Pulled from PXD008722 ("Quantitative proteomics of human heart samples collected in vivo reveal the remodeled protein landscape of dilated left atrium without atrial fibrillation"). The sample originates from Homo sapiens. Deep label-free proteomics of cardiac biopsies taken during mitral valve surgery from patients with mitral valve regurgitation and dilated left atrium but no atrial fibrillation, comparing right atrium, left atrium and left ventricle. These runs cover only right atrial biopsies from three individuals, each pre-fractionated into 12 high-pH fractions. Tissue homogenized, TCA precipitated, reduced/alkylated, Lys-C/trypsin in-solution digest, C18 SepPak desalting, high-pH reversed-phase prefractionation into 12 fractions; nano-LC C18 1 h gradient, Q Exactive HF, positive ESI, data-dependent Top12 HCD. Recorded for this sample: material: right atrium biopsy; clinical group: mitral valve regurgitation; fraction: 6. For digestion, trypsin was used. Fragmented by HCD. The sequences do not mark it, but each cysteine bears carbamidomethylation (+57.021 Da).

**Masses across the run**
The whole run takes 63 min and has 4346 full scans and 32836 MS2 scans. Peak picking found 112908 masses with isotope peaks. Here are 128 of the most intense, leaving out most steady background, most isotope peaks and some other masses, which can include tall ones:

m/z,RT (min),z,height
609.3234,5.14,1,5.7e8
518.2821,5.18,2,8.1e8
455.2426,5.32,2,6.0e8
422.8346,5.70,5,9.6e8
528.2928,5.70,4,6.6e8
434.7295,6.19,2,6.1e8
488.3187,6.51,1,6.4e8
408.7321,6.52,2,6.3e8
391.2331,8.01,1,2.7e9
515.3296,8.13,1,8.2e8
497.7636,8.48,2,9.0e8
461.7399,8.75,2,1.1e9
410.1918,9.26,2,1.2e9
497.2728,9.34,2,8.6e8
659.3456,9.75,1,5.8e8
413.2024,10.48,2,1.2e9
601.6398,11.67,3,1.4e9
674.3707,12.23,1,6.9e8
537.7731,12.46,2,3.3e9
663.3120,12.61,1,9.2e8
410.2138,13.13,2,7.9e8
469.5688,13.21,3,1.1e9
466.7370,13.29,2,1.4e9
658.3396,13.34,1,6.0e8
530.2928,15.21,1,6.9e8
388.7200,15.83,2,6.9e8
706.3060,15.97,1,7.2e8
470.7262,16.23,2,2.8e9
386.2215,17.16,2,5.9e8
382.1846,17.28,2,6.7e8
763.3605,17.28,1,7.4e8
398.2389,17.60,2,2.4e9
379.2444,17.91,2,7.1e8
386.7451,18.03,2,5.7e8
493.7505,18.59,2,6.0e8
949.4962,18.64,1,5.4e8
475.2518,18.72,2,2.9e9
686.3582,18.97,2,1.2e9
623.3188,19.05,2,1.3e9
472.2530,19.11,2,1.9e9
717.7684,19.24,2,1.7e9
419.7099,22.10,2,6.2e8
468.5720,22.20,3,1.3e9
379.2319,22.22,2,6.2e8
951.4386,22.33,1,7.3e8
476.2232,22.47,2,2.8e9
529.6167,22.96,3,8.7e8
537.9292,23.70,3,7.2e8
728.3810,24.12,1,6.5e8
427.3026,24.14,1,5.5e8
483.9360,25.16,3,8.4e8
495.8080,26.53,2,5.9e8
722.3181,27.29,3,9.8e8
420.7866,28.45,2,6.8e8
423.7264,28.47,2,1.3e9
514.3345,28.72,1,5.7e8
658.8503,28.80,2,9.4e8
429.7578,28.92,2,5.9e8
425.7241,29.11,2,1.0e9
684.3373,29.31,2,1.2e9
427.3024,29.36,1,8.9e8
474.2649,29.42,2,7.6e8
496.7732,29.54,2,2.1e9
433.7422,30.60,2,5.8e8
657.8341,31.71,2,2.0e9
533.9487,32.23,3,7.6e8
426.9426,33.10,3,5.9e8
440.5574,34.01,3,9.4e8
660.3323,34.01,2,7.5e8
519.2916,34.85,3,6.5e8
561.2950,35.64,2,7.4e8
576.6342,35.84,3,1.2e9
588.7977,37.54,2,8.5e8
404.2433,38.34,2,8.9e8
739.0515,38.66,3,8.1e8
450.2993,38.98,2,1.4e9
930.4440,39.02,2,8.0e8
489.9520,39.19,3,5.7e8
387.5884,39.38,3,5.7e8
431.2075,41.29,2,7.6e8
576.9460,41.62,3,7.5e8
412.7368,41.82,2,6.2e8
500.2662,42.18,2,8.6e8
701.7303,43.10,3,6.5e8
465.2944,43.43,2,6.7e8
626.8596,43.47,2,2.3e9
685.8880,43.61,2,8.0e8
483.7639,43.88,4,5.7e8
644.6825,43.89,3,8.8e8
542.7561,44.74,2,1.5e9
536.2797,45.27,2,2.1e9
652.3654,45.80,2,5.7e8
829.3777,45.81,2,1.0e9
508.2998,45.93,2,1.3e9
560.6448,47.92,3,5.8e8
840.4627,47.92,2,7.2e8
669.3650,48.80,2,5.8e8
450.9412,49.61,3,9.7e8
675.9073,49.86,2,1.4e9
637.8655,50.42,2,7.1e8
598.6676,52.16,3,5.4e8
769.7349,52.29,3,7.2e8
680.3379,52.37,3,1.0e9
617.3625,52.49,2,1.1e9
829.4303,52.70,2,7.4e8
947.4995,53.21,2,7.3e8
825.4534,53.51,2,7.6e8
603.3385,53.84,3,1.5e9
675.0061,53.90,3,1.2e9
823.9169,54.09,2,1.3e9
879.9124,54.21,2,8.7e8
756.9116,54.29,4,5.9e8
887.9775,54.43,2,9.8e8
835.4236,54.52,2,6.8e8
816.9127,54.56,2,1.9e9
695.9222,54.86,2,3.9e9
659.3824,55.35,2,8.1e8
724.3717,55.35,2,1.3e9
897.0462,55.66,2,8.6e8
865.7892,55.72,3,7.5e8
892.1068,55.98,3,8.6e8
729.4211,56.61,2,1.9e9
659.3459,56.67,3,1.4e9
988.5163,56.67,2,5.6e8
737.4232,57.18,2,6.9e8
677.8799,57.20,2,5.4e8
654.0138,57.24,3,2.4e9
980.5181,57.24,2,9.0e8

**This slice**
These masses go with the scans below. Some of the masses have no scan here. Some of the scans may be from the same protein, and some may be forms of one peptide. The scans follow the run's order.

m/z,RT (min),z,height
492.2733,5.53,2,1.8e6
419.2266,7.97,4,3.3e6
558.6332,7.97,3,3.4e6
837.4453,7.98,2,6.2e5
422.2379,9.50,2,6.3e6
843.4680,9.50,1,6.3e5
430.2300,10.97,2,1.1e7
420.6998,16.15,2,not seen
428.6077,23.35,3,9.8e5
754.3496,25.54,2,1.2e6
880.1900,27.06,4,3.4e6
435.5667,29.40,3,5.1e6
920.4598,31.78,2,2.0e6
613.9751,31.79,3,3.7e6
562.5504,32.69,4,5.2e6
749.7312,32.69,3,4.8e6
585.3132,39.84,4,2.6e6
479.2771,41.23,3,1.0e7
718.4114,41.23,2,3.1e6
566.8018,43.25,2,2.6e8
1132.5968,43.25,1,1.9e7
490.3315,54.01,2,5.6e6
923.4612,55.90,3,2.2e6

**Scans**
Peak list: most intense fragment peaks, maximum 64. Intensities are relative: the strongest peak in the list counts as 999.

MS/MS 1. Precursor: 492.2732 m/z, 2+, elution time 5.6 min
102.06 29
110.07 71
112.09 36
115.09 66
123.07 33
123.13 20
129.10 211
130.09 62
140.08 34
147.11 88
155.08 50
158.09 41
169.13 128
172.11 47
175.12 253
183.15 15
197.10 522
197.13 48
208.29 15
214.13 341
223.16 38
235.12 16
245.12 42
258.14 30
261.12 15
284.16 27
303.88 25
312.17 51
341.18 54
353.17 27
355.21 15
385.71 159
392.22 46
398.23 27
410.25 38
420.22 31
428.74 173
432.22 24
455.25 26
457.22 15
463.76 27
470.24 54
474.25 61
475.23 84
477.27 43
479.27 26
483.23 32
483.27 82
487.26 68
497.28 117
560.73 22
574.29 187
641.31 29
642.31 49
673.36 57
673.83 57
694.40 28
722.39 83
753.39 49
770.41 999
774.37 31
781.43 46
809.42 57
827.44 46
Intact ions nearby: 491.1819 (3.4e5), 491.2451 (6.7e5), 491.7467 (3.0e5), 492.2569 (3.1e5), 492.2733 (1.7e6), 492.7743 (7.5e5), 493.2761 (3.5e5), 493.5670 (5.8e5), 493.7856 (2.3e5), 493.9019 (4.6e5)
Annotated peaks: 175.12 = y1; 487.26 = y4; 574.29 = y5; 673.36 = y6; 770.41 = y7; 385.71 = y7++; 463.76 = y8++; 214.13 = b2; 410.25 = b4; 497.28 = b5; 722.39 = b7; 809.42 = b8; 158.09 = y1-NH3; 245.12 = y2-NH3; 470.24 = y4-NH3; 753.39 = y7-NH3; 455.25 = y8-NH3++; 197.10 = b2-NH3; 479.27 = b5-H2O; 694.40 = a7; 781.43 = a8; 483.27 = p-H2O++; 169.13 = int PV-CO; 197.13 = int PV; 284.16 = int PVS; 112.09 = imm. R-NH3
Possible identities:
1. GRPVSPQSR 99%

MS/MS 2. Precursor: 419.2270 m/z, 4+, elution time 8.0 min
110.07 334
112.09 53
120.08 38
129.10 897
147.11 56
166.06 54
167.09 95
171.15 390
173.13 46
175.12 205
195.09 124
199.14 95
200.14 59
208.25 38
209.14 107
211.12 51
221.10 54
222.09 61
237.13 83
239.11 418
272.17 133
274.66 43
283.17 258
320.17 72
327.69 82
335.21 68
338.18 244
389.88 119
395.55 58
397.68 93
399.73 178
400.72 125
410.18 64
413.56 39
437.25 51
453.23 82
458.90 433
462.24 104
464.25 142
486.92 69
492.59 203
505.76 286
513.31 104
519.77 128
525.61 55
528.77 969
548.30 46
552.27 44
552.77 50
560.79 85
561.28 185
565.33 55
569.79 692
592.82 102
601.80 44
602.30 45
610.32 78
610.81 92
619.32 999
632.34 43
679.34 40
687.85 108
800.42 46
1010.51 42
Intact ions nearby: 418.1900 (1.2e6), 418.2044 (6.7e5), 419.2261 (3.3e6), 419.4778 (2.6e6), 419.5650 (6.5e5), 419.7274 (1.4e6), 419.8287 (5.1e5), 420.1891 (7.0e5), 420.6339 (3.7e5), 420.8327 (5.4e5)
Annotated peaks: 175.12 = y1; 272.17 = y2; 565.33 = y4; 283.17 = y4++; 462.24 = y8++; 1010.51 = y9; 505.76 = y9++; 569.79 = y10++; 619.32 = y11++; 687.85 = y12++; 458.90 = y12+++; 492.59 = y13+++; 525.61 = y14+++; 199.14 = b2; 437.25 = b4; 548.30 = y4-NH3; 274.66 = y4-NH3++; 560.79 = y10-H2O++; 561.28 = y10-NH3++; 610.32 = y11-H2O++; 610.81 = y11-NH3++; 679.34 = y12-NH3++; 171.15 = a2; 209.14 = int HV-CO; 211.12 = int TH-CO; 221.10 = int TH-H2O; 237.13 = int HV; 239.11 = int TH; 320.17 = int VTH-H2O; 338.18 = int VTH; 110.07 = imm. H; 112.09 = imm. R-NH3
Possible identities:
1. VVTHVQSGTAEHRPR 99%

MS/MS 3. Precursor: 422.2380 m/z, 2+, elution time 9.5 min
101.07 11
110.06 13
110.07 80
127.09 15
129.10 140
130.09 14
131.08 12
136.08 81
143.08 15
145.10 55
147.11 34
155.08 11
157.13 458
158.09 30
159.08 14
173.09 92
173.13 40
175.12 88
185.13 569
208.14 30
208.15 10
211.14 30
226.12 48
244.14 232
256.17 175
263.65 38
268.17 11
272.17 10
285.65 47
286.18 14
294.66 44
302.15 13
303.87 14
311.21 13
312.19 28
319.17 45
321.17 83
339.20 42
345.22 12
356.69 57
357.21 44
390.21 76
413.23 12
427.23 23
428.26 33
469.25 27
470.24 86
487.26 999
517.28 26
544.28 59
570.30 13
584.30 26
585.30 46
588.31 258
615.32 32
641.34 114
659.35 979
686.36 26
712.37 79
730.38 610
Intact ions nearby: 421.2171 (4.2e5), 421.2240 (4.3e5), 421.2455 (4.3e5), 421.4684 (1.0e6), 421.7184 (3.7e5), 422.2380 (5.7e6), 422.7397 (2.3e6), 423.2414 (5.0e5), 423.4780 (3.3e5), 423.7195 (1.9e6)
Annotated peaks: 175.12 = y1; 319.17 = y3; 390.21 = y4; 487.26 = y5; 244.14 = y5++; 588.31 = y6; 294.66 = y6++; 659.35 = y7; 730.38 = y8; 185.13 = b2; 256.17 = b3; 357.21 = b4; 158.09 = y1-NH3; 302.15 = y3-NH3; 469.25 = y5-H2O; 470.24 = y5-NH3; 570.30 = y6-H2O; 285.65 = y6-H2O++; 641.34 = y7-H2O; 321.17 = y7-H2O++; 712.37 = y8-H2O; 356.69 = y8-H2O++; 339.20 = b4-H2O; 157.13 = a2; 413.23 = p-H2O++; 143.08 = int AA; 145.10 = int AT-CO; 155.08 = int AT-H2O; 173.09 = int AT; 226.12 = int PAG
Possible identities:
1. IAATPAGSR 99%

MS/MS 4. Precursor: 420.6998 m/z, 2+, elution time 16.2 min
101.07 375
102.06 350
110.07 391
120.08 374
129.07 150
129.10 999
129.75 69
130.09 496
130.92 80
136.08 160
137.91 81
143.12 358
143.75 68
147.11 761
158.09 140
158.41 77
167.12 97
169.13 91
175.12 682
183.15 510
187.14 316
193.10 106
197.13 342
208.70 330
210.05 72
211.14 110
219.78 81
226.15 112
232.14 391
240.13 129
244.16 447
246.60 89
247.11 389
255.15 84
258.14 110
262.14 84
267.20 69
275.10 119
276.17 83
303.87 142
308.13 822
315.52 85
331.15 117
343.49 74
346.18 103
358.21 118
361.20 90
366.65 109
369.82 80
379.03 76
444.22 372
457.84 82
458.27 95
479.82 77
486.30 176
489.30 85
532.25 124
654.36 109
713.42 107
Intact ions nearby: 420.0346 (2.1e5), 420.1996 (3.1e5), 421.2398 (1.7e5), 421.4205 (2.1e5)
Annotated peaks: -
Possible identities: no reliable match

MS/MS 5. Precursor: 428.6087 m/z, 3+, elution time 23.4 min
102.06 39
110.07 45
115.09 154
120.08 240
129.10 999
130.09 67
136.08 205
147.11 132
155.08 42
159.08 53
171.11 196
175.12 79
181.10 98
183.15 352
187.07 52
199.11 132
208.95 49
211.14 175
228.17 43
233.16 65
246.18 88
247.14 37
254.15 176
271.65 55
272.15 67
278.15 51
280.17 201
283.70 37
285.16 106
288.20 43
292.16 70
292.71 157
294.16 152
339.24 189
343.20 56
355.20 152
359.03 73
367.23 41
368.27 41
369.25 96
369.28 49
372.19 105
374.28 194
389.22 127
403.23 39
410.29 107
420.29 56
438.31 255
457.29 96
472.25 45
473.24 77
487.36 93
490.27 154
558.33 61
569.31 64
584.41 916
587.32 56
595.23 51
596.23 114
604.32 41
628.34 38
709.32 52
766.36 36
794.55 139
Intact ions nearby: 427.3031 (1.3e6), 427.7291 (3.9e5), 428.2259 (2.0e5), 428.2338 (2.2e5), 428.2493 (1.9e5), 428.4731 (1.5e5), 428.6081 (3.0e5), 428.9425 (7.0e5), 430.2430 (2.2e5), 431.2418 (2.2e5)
Annotated peaks: 147.11 = y1; 246.18 = y2; 374.28 = y3; 487.36 = y4; 584.41 = y5; 292.71 = y5++; 794.55 = y7; 292.16 = b2; 389.22 = b3; 490.27 = b4; 587.32 = b5; 294.16 = b5++; 129.10 = y1-H2O; 130.09 = y1-NH3; 228.17 = y2-H2O; 372.19 = b3-NH3; 472.25 = b4-H2O; 473.24 = b4-NH3; 569.31 = b5-H2O; 285.16 = b5-H2O++; 339.24 = int PIK; 438.31 = int PIKV; 136.08 = imm. Y
Possible identities:
1. YKPTPIPIKVK 99%

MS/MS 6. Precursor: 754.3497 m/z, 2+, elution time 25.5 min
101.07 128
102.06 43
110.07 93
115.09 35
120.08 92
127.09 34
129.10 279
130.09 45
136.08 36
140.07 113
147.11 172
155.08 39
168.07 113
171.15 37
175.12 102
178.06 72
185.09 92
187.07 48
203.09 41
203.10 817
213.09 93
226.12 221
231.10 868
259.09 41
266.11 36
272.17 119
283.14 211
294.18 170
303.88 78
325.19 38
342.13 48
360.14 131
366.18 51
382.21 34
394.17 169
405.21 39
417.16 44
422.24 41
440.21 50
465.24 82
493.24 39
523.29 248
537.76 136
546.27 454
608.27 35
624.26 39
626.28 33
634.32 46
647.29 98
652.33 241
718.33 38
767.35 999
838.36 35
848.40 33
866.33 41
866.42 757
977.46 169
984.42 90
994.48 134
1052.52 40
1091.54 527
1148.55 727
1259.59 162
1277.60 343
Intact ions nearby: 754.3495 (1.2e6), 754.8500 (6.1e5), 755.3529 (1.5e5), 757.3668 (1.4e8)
Annotated peaks: 147.11 = y1; 294.18 = y2; 422.24 = y3; 523.29 = y4; 652.33 = y5; 767.35 = y6; 866.42 = y7; 994.48 = y8; 1091.54 = y9; 546.27 = y9++; 1148.55 = y10; 1277.60 = y11; 231.10 = b2; 360.14 = b3; 417.16 = b4; 129.10 = y1-H2O; 130.09 = y1-NH3; 405.21 = y3-NH3; 634.32 = y5-H2O; 977.46 = y8-NH3; 537.76 = y9-NH3++; 1259.59 = y11-H2O; 213.09 = b2-H2O; 342.13 = b3-H2O; 624.26 = b6-H2O; 838.36 = b8-H2O; 203.10 = a2; 127.09 = int GP-CO; 155.08 = int GP; 187.07 = int Q[Deamidated]G; 226.12 = int PQ; 259.09 = int EQ[Deamidated]; 283.14 = int GPQ; 325.19 = int PQV; 382.21 = int GPQV; 440.21 = int PQVD; 101.07 = imm. Q; 102.06 = imm. E; 120.08 = imm. F
Possible identities:
1. TEQ[Deamidated]GPQVDETQFK 99%

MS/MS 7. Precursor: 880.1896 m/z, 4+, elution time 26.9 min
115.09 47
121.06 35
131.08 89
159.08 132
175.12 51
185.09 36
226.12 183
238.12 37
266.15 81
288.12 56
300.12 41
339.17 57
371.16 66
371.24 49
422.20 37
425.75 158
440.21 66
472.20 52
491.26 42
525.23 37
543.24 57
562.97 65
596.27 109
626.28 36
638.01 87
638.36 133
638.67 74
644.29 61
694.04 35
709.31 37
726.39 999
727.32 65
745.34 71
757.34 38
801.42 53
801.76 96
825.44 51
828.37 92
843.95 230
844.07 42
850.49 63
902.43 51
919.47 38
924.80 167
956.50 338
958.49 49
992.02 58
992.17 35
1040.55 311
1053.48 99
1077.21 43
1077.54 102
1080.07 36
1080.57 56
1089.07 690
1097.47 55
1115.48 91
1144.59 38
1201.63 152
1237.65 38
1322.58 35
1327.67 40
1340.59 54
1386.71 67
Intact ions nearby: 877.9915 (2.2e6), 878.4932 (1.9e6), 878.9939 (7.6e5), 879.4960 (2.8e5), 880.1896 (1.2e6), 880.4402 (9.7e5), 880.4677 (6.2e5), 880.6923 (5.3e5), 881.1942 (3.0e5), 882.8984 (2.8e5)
Annotated peaks: 175.12 = y1; 371.24 = y3; 850.49 = y7; 425.75 = y7++; 638.36 = y11++; 843.95 = y15++; 562.97 = y15+++; 956.50 = y17++; 638.01 = y17+++; 992.02 = y18++; 1040.55 = y19++; 694.04 = y19+++; 1089.07 = y20++; 726.39 = y20+++; 1201.63 = y22++; 801.42 = y22+++; 1386.71 = y26++; 924.80 = y26+++; 958.49 = y27+++; 992.17 = y28+++; 1077.21 = y31+++; 159.08 = b2; 288.12 = b3; 472.20 = b5; 543.24 = b6; 644.29 = b7; 745.34 = b8; 1115.48 = b12; 1340.59 = b14; 1080.07 = y20-H2O++; 1080.57 = y20-NH3++; 1144.59 = y21-NH3++; 525.23 = b6-H2O; 626.28 = b7-H2O; 727.32 = b8-H2O; 1097.47 = b12-H2O; 1322.58 = b14-H2O; 131.08 = a2; 185.09 = int PS; 226.12 = int PQ; 266.15 = int PPA; 300.12 = int PSD; 371.16 = int PSDA; 491.26 = int PQPPA; 596.27 = int PSDAPQ; 801.76 = y22+++ iso1; 1077.54 = y31+++ iso1
Possible identities:
1. SAEPSATTPSDAPQPPAPQPAQDKAPEPRPEPVR picked at isotope +1 90%

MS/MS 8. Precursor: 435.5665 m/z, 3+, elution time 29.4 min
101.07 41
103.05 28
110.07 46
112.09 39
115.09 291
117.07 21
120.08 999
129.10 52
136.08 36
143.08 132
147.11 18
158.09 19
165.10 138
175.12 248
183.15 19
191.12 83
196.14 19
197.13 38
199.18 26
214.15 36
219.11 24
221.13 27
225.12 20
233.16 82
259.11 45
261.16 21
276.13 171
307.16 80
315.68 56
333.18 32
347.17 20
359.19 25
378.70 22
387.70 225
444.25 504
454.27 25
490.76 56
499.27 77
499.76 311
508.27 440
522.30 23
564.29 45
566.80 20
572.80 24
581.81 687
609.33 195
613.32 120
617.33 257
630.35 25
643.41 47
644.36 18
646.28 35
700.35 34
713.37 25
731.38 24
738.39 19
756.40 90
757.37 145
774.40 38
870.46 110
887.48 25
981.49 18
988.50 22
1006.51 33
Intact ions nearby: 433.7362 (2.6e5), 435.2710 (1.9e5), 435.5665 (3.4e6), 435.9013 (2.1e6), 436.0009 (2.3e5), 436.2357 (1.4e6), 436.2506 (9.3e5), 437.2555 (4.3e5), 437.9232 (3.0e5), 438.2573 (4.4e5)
Annotated peaks: 175.12 = y1; 630.35 = y4; 315.68 = y4++; 359.19 = y5++; 774.40 = y6; 387.70 = y6++; 887.48 = y7; 444.25 = y7++; 508.27 = y8++; 581.81 = y9++; 617.33 = y10++; 143.08 = b2; 158.09 = y1-NH3; 613.32 = y4-NH3; 307.16 = y4-NH3++; 700.35 = y5-NH3; 757.37 = y6-NH3; 378.70 = y6-H2O++; 870.46 = y7-NH3; 499.27 = y8-H2O++; 499.76 = y8-NH3++; 572.80 = y9-H2O++; 115.09 = a2; 191.12 = int AF-CO; 219.11 = int AF; 276.13 = int FQ; 347.17 = int AFQ; 101.07 = imm. Q; 112.09 = imm. R-NH3; 120.08 = imm. F
Possible identities:
1. AAFQLGSPW[Oxidation]RR 65%
2. AAFQLGSP[Oxidation]WRR 10%
3. anything else 25%

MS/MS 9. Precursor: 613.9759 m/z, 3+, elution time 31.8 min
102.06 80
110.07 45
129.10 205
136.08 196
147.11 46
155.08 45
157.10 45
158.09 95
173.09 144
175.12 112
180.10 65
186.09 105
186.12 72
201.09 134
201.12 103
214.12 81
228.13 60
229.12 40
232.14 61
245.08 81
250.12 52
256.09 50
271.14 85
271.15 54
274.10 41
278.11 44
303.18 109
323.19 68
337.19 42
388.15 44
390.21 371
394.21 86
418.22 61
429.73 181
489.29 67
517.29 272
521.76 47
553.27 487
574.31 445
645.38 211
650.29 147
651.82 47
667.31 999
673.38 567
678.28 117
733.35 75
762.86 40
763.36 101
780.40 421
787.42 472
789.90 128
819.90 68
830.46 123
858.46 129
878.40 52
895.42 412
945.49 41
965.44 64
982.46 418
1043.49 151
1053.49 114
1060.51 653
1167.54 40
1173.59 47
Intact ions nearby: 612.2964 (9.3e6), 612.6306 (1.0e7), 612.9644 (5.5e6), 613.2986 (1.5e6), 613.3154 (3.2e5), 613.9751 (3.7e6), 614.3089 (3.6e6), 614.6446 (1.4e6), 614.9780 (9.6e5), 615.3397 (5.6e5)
Annotated peaks: 175.12 = y1; 232.14 = y2; 303.18 = y3; 390.21 = y4; 553.27 = y5; 667.31 = y6; 780.40 = y7; 895.42 = y8; 982.46 = y9; 1053.49 = y10; 1167.54 = y11; 271.15 = b2; 418.22 = b3; 517.29 = b4; 574.31 = b5; 673.38 = b6; 337.19 = b6++; 787.42 = b7; 394.21 = b7++; 858.46 = b8; 429.73 = b8++; 945.49 = b9; 1060.51 = b10; 1173.59 = b11; 158.09 = y1-NH3; 650.29 = y6-NH3; 878.40 = y8-NH3; 965.44 = y9-NH3; 1043.49 = b10-NH3; 521.76 = b10-H2O++; 489.29 = a4; 645.38 = a6; 830.46 = a8; 129.10 = int VG-CO; 157.10 = int VG; 186.09 = int NA; 186.12 = int VN-CO; 201.12 = int DI-CO; 214.12 = int VN; 228.13 = int IN; 229.12 = int DI; 250.12 = int NY-CO; 256.09 = int ASD-H2O; 271.14 = int GVN; 274.10 = int ASD; 278.11 = int NY; 388.15 = int NASD; 136.08 = imm. Y
Possible identities:
1. NRFVGVNASDINYSAGR 99%

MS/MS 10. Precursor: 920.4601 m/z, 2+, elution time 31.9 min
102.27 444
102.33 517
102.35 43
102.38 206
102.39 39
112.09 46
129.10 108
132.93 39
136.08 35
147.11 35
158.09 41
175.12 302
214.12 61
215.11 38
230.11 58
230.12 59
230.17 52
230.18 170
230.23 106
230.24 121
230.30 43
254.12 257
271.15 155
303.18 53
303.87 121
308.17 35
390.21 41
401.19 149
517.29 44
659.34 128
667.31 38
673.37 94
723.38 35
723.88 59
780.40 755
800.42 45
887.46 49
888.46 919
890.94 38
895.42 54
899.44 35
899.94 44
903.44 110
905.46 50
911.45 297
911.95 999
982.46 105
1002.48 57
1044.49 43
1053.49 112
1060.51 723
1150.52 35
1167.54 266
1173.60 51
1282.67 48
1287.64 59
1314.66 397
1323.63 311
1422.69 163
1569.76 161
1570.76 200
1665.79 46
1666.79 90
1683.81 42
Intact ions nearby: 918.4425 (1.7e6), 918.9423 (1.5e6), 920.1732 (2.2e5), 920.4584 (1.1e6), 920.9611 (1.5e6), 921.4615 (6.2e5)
The same neutral mass as scan 9, in a different charge state and at about the same time. Shared peaks include that scan's y3, y4, y6, y7, y8, y9, y10 and y11.
Annotated peaks: 175.12 = y1; 303.18 = y3; 390.21 = y4; 667.31 = y6; 780.40 = y7; 895.42 = y8; 982.46 = y9; 1053.49 = y10; 1167.54 = y11; 1323.63 = y13; 1422.69 = y14; 1569.76 = y15; 271.15 = b2; 517.29 = b4; 673.37 = b6; 1060.51 = b10; 1173.60 = b11; 1287.64 = b12; 1665.79 = b16; 158.09 = y1-NH3; 215.11 = y2-NH3; 254.12 = b2-NH3; 401.19 = b3-NH3; 911.45 = p-H2O++; 911.95 = p-NH3++; 214.12 = int VN; 112.09 = imm. R-NH3; 136.08 = imm. Y; 1570.76 = y15 iso1; 1666.79 = b16 iso1
Possible identities:
1. NRFVGVNASDINYSAGR 99%

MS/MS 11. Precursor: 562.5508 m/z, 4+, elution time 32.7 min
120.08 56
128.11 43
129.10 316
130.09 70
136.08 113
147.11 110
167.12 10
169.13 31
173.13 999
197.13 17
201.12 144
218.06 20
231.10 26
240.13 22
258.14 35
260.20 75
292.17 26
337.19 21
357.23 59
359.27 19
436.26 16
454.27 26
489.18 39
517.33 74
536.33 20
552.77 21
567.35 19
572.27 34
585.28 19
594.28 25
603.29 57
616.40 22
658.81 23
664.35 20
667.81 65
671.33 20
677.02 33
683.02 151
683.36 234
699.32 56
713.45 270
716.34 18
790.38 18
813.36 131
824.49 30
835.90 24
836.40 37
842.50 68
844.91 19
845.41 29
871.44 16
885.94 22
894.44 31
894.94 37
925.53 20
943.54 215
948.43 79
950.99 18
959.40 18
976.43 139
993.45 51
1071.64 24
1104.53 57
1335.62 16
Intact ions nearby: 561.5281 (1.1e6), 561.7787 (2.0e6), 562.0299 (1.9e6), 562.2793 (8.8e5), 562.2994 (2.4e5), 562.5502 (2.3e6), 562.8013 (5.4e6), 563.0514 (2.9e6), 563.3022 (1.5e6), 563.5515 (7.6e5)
Annotated peaks: 147.11 = y1; 260.20 = y2; 359.27 = y3; 517.33 = y5; 616.40 = y6; 713.45 = y7; 357.23 = y7++; 842.50 = y8; 943.54 = y9; 1071.64 = y10; 536.33 = y10++; 683.02 = y18+++; 201.12 = b2; 258.14 = b3; 894.44 = b16++; 129.10 = y1-H2O; 130.09 = y1-NH3; 824.49 = y8-H2O; 925.53 = y9-H2O; 240.13 = b3-H2O; 173.13 = a2; 169.13 = int PV-CO; 197.13 = int PV; 218.06 = int GC; 231.10 = int TE; 292.17 = int YK; 454.27 = int PVGTV; 489.18 = int GCDR; 567.35 = int PVGTVL; 136.08 = imm. Y; 683.36 = y18+++ iso1; 894.94 = b16++ iso1
Possible identities:
1. SLGCDRPINYKTEPVGTVLK 99%

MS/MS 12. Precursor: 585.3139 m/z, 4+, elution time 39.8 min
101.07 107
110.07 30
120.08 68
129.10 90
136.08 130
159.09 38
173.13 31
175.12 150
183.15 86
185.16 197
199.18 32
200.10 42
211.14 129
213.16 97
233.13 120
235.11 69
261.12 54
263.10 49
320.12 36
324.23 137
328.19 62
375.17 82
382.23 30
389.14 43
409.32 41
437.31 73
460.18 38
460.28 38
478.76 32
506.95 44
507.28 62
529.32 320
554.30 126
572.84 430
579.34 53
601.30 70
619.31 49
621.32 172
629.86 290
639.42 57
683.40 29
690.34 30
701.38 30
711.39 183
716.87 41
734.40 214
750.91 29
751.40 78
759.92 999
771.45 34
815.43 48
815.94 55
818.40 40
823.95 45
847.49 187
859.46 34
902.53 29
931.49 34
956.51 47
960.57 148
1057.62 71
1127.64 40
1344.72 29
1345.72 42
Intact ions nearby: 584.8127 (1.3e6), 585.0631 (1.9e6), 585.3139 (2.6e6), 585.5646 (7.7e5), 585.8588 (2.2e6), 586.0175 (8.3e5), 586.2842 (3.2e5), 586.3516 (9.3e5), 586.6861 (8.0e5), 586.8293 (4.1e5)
Annotated peaks: 175.12 = y1; 579.34 = y5; 460.28 = y8++; 572.84 = y10++; 382.23 = y10+++; 629.86 = y11++; 711.39 = y12++; 759.92 = y13++; 506.95 = y13+++; 823.95 = y14++; 859.46 = y15++; 931.49 = y17++; 213.16 = b2; 328.19 = b3; 619.31 = b6; 690.34 = b7; 818.40 = b8; 233.13 = y4-NH3++; 902.53 = y8-NH3; 1127.64 = y10-NH3; 751.40 = y13-NH3++; 815.43 = y14-NH3++; 601.30 = b6-H2O; 185.16 = a2; 183.15 = int PL-CO; 200.10 = int AQ; 211.14 = int PL; 235.11 = int DF-CO; 261.12 = int PY; 263.10 = int DF; 320.12 = int DFG; 375.17 = int PYN; 101.07 = imm. Q; 110.07 = imm. H; 120.08 = imm. F; 136.08 = imm. Y; 507.28 = y13+++ iso1; 815.94 = y14-NH3++ iso1
Possible identities:
1. IVDFGSAQPYNPQALRPLGHR picked at isotope +2 99%

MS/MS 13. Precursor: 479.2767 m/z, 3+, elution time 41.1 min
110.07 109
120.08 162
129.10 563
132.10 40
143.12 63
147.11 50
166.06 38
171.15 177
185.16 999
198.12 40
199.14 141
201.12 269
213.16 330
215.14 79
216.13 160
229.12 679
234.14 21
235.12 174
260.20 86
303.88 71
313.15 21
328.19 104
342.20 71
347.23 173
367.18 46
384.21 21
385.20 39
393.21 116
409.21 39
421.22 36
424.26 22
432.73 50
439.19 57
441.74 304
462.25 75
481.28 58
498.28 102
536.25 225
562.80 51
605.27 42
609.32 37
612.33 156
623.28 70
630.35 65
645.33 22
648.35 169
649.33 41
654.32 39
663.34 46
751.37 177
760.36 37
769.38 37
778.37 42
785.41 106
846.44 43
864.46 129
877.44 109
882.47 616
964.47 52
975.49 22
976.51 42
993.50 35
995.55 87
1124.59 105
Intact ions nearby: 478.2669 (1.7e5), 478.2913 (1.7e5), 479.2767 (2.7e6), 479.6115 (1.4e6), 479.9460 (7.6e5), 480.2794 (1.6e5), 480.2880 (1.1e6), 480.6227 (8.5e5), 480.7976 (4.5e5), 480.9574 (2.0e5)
Annotated peaks: 132.10 = y1; 260.20 = y2; 347.23 = y3; 462.25 = y4; 648.35 = y6; 785.41 = y7; 393.21 = y7++; 882.47 = y8; 441.74 = y8++; 995.55 = y9; 498.28 = y9++; 1124.59 = y10; 562.80 = y10++; 612.33 = y11++; 213.16 = b2; 630.35 = y6-H2O; 384.21 = y7-H2O++; 864.46 = y8-H2O; 432.73 = y8-H2O++; 185.16 = a2; 171.15 = int VV-CO; 198.12 = int SK-H2O; 199.14 = int VV; 201.12 = int VE-CO; 216.13 = int SK; 229.12 = int VE; 235.12 = int PH; 328.19 = int VVE; 342.20 = int VEL; 421.22 = int PHSV; 439.19 = int HSVN[Deamidated]; 536.25 = int PHSVN[Deamidated]; 623.28 = int PHSVN[Deamidated]S; 110.07 = imm. H
Possible identities:
1. IVVELPHSVN[Deamidated]SKL 99%

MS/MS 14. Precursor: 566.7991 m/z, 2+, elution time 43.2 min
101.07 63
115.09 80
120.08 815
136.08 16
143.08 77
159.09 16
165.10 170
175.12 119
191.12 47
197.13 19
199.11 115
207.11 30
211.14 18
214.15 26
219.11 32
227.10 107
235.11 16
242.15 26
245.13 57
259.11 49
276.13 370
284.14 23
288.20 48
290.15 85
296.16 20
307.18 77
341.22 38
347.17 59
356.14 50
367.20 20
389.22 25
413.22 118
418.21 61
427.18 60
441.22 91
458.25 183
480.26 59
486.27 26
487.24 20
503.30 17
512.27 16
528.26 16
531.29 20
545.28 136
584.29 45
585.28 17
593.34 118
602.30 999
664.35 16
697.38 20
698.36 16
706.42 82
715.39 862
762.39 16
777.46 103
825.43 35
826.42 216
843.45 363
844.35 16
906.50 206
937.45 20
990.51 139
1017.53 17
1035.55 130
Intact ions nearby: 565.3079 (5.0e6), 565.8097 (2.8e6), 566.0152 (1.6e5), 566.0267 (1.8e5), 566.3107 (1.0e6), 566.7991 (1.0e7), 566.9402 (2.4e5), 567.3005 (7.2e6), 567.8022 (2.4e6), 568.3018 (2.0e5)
Annotated peaks: 175.12 = y1; 458.25 = y3; 545.28 = y4; 602.30 = y5; 715.39 = y6; 843.45 = y7; 990.51 = y8; 143.08 = b2; 290.15 = b3; 418.21 = b4; 531.29 = b5; 441.22 = y3-NH3; 528.26 = y4-NH3; 584.29 = y5-H2O; 585.28 = y5-NH3; 697.38 = y6-H2O; 698.36 = y6-NH3; 825.43 = y7-H2O; 826.42 = y7-NH3; 413.22 = y7-H2O++; 487.24 = y8-NH3++; 115.09 = a2; 503.30 = a5; 191.12 = int AF-CO; 214.15 = int QL-CO; 219.11 = int AF; 242.15 = int QL; 276.13 = int FQ; 284.14 = int PW; 347.17 = int AFQ; 389.22 = int FQL; 101.07 = imm. Q; 120.08 = imm. F; 159.09 = imm. W
Possible identities:
1. AAFQLGSPWR 99%

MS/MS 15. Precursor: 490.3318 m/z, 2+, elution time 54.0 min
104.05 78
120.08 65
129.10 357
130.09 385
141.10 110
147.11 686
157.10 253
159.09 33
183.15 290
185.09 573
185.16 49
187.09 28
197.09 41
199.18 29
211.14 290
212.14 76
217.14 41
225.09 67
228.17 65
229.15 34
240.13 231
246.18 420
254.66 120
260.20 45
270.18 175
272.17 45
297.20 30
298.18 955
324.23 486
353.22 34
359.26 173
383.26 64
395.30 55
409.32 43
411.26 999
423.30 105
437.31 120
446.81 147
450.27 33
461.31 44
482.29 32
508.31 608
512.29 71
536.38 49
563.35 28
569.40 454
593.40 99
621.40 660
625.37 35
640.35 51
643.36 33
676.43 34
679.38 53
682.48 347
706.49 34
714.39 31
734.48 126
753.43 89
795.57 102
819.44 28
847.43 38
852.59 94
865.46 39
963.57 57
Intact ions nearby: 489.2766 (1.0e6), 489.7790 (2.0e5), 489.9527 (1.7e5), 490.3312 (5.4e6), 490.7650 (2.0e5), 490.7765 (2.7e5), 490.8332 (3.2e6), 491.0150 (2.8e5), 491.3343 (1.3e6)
Annotated peaks: -
Possible identities: no confident match

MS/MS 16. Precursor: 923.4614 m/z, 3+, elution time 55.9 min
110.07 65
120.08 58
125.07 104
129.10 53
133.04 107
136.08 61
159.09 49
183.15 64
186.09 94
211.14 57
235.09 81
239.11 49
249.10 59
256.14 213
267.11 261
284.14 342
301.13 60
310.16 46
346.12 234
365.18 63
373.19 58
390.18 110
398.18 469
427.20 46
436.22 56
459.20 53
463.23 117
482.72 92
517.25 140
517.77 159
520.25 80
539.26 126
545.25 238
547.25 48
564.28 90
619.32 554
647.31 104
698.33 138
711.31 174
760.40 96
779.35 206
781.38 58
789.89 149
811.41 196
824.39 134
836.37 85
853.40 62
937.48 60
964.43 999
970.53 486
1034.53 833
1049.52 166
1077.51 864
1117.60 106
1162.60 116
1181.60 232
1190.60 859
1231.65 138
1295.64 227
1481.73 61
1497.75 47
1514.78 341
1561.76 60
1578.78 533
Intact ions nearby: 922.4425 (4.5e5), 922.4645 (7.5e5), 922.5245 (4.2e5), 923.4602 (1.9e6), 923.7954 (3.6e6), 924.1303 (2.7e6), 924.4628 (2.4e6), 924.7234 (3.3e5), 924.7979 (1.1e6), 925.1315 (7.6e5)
Annotated peaks: 365.18 = y2; 436.22 = y3; 564.28 = y4; 711.31 = y5; 824.39 = y6; 937.48 = y7; 1034.53 = y8; 517.77 = y8++; 1181.60 = y9; 1295.64 = y10; 1481.73 = y11; 1578.78 = y12; 789.89 = y12++; 267.11 = b2; 463.23 = b4; 520.25 = b5; 619.32 = b6; 310.16 = b6++; 779.35 = b7; 390.18 = b7++; 836.37 = b8; 964.43 = b9; 482.72 = b9++; 1077.51 = b10; 539.26 = b10++; 1190.60 = b11; 129.10 = y1-H2O; 547.25 = y4-NH3; 647.31 = y5-CH4SO; 760.40 = y6-CH4SO; 970.53 = y8-CH4SO; 1117.60 = y9-CH4SO; 1231.65 = y10-CH4SO; 1514.78 = y12-CH4SO; 1561.76 = y12-NH3; 781.38 = y12-NH3++; 249.10 = b2-H2O; 239.11 = a2; 1049.52 = a10; 1162.60 = a11; 183.15 = int IP-CO; 186.09 = int GQ; 211.14 = int IP; 256.14 = int PW-CO; 284.14 = int PW; 301.13 = int WN; 346.12 = int CGQ; 398.18 = int PWN; 459.20 = int CGQI; 545.25 = int PWNF; 110.07 = imm. H; 120.08 = imm. F; 133.04 = imm. C(cam); 159.09 = imm. W
Possible identities:
1. HEPVGVCGQIIPWNFPLLM[Oxidation]QAW[Dioxidation]K 90%

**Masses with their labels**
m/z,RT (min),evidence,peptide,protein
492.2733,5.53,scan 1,GRPVSPQSR,TANC1
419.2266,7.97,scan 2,VVTHVQSGTAEHRPR,TANC1
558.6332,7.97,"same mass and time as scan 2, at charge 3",VVTHVQSGTAEHRPR,TANC1
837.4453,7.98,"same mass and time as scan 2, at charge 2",VVTHVQSGTAEHRPR,TANC1
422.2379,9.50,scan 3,IAATPAGSR,TANC1
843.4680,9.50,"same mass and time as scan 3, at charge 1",IAATPAGSR,TANC1
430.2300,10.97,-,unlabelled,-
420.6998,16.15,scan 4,unlabelled,-
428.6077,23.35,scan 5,YKPTPIPIKVK,DSG2
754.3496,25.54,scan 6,TEQ[Deamidated]GPQVDETQFK,ALDH2
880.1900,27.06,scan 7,SAEPSATTPSDAPQPPAPQPAQDKAPEPRPEPVR picked at isotope +1,SPEG
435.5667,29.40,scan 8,AAFQLGSPW[Oxidation]RR (uncertain),"ALDH2, if the peptide is right"
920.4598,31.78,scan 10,NRFVGVNASDINYSAGR,PTGR3
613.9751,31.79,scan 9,NRFVGVNASDINYSAGR,PTGR3
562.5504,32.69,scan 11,SLGCDRPINYKTEPVGTVLK,PTGR3
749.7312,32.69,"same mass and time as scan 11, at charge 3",SLGCDRPINYKTEPVGTVLK,PTGR3
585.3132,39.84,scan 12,IVDFGSAQPYNPQALRPLGHR picked at isotope +2,SPEG
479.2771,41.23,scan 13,IVVELPHSVN[Deamidated]SKL,PTGR3
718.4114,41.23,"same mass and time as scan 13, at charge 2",IVVELPHSVN[Deamidated]SKL,PTGR3
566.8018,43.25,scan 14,AAFQLGSPWR,ALDH2
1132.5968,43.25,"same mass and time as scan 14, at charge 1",AAFQLGSPWR,ALDH2
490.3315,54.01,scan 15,unlabelled,-
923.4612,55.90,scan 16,HEPVGVCGQIIPWNFPLLM[Oxidation]QAW[Dioxidation]K,ALDH2

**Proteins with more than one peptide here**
- Scans 1, 2 and 3: 3 peptides of Protein TANC1 (TANC1, Q9C0D5). These scans cover residues 1499-1507, 1570-1578 and 1705-1719 of its 1861 residues.
- Scans 6, 14 and 16: 3 peptides of Aldehyde dehydrogenase, mitochondrial (ALDH2, P05091). These scans cover residues 85-94, 173-195 and 356-368 of its 517 residues. Scan 8 may belong here too.
- Scans 7 and 12: 2 peptides of Striated muscle preferentially expressed protein kinase (SPEG, Q15772). These scans cover residues 2191-2224 and 3101-3121 of its 3267 residues.
- Scans 9, 10, 11 and 13: 3 peptides of Prostaglandin reductase 3 (PTGR3, Q8N4Q0). These scans cover residues 69-85, 215-234 and 365-377 of its 377 residues.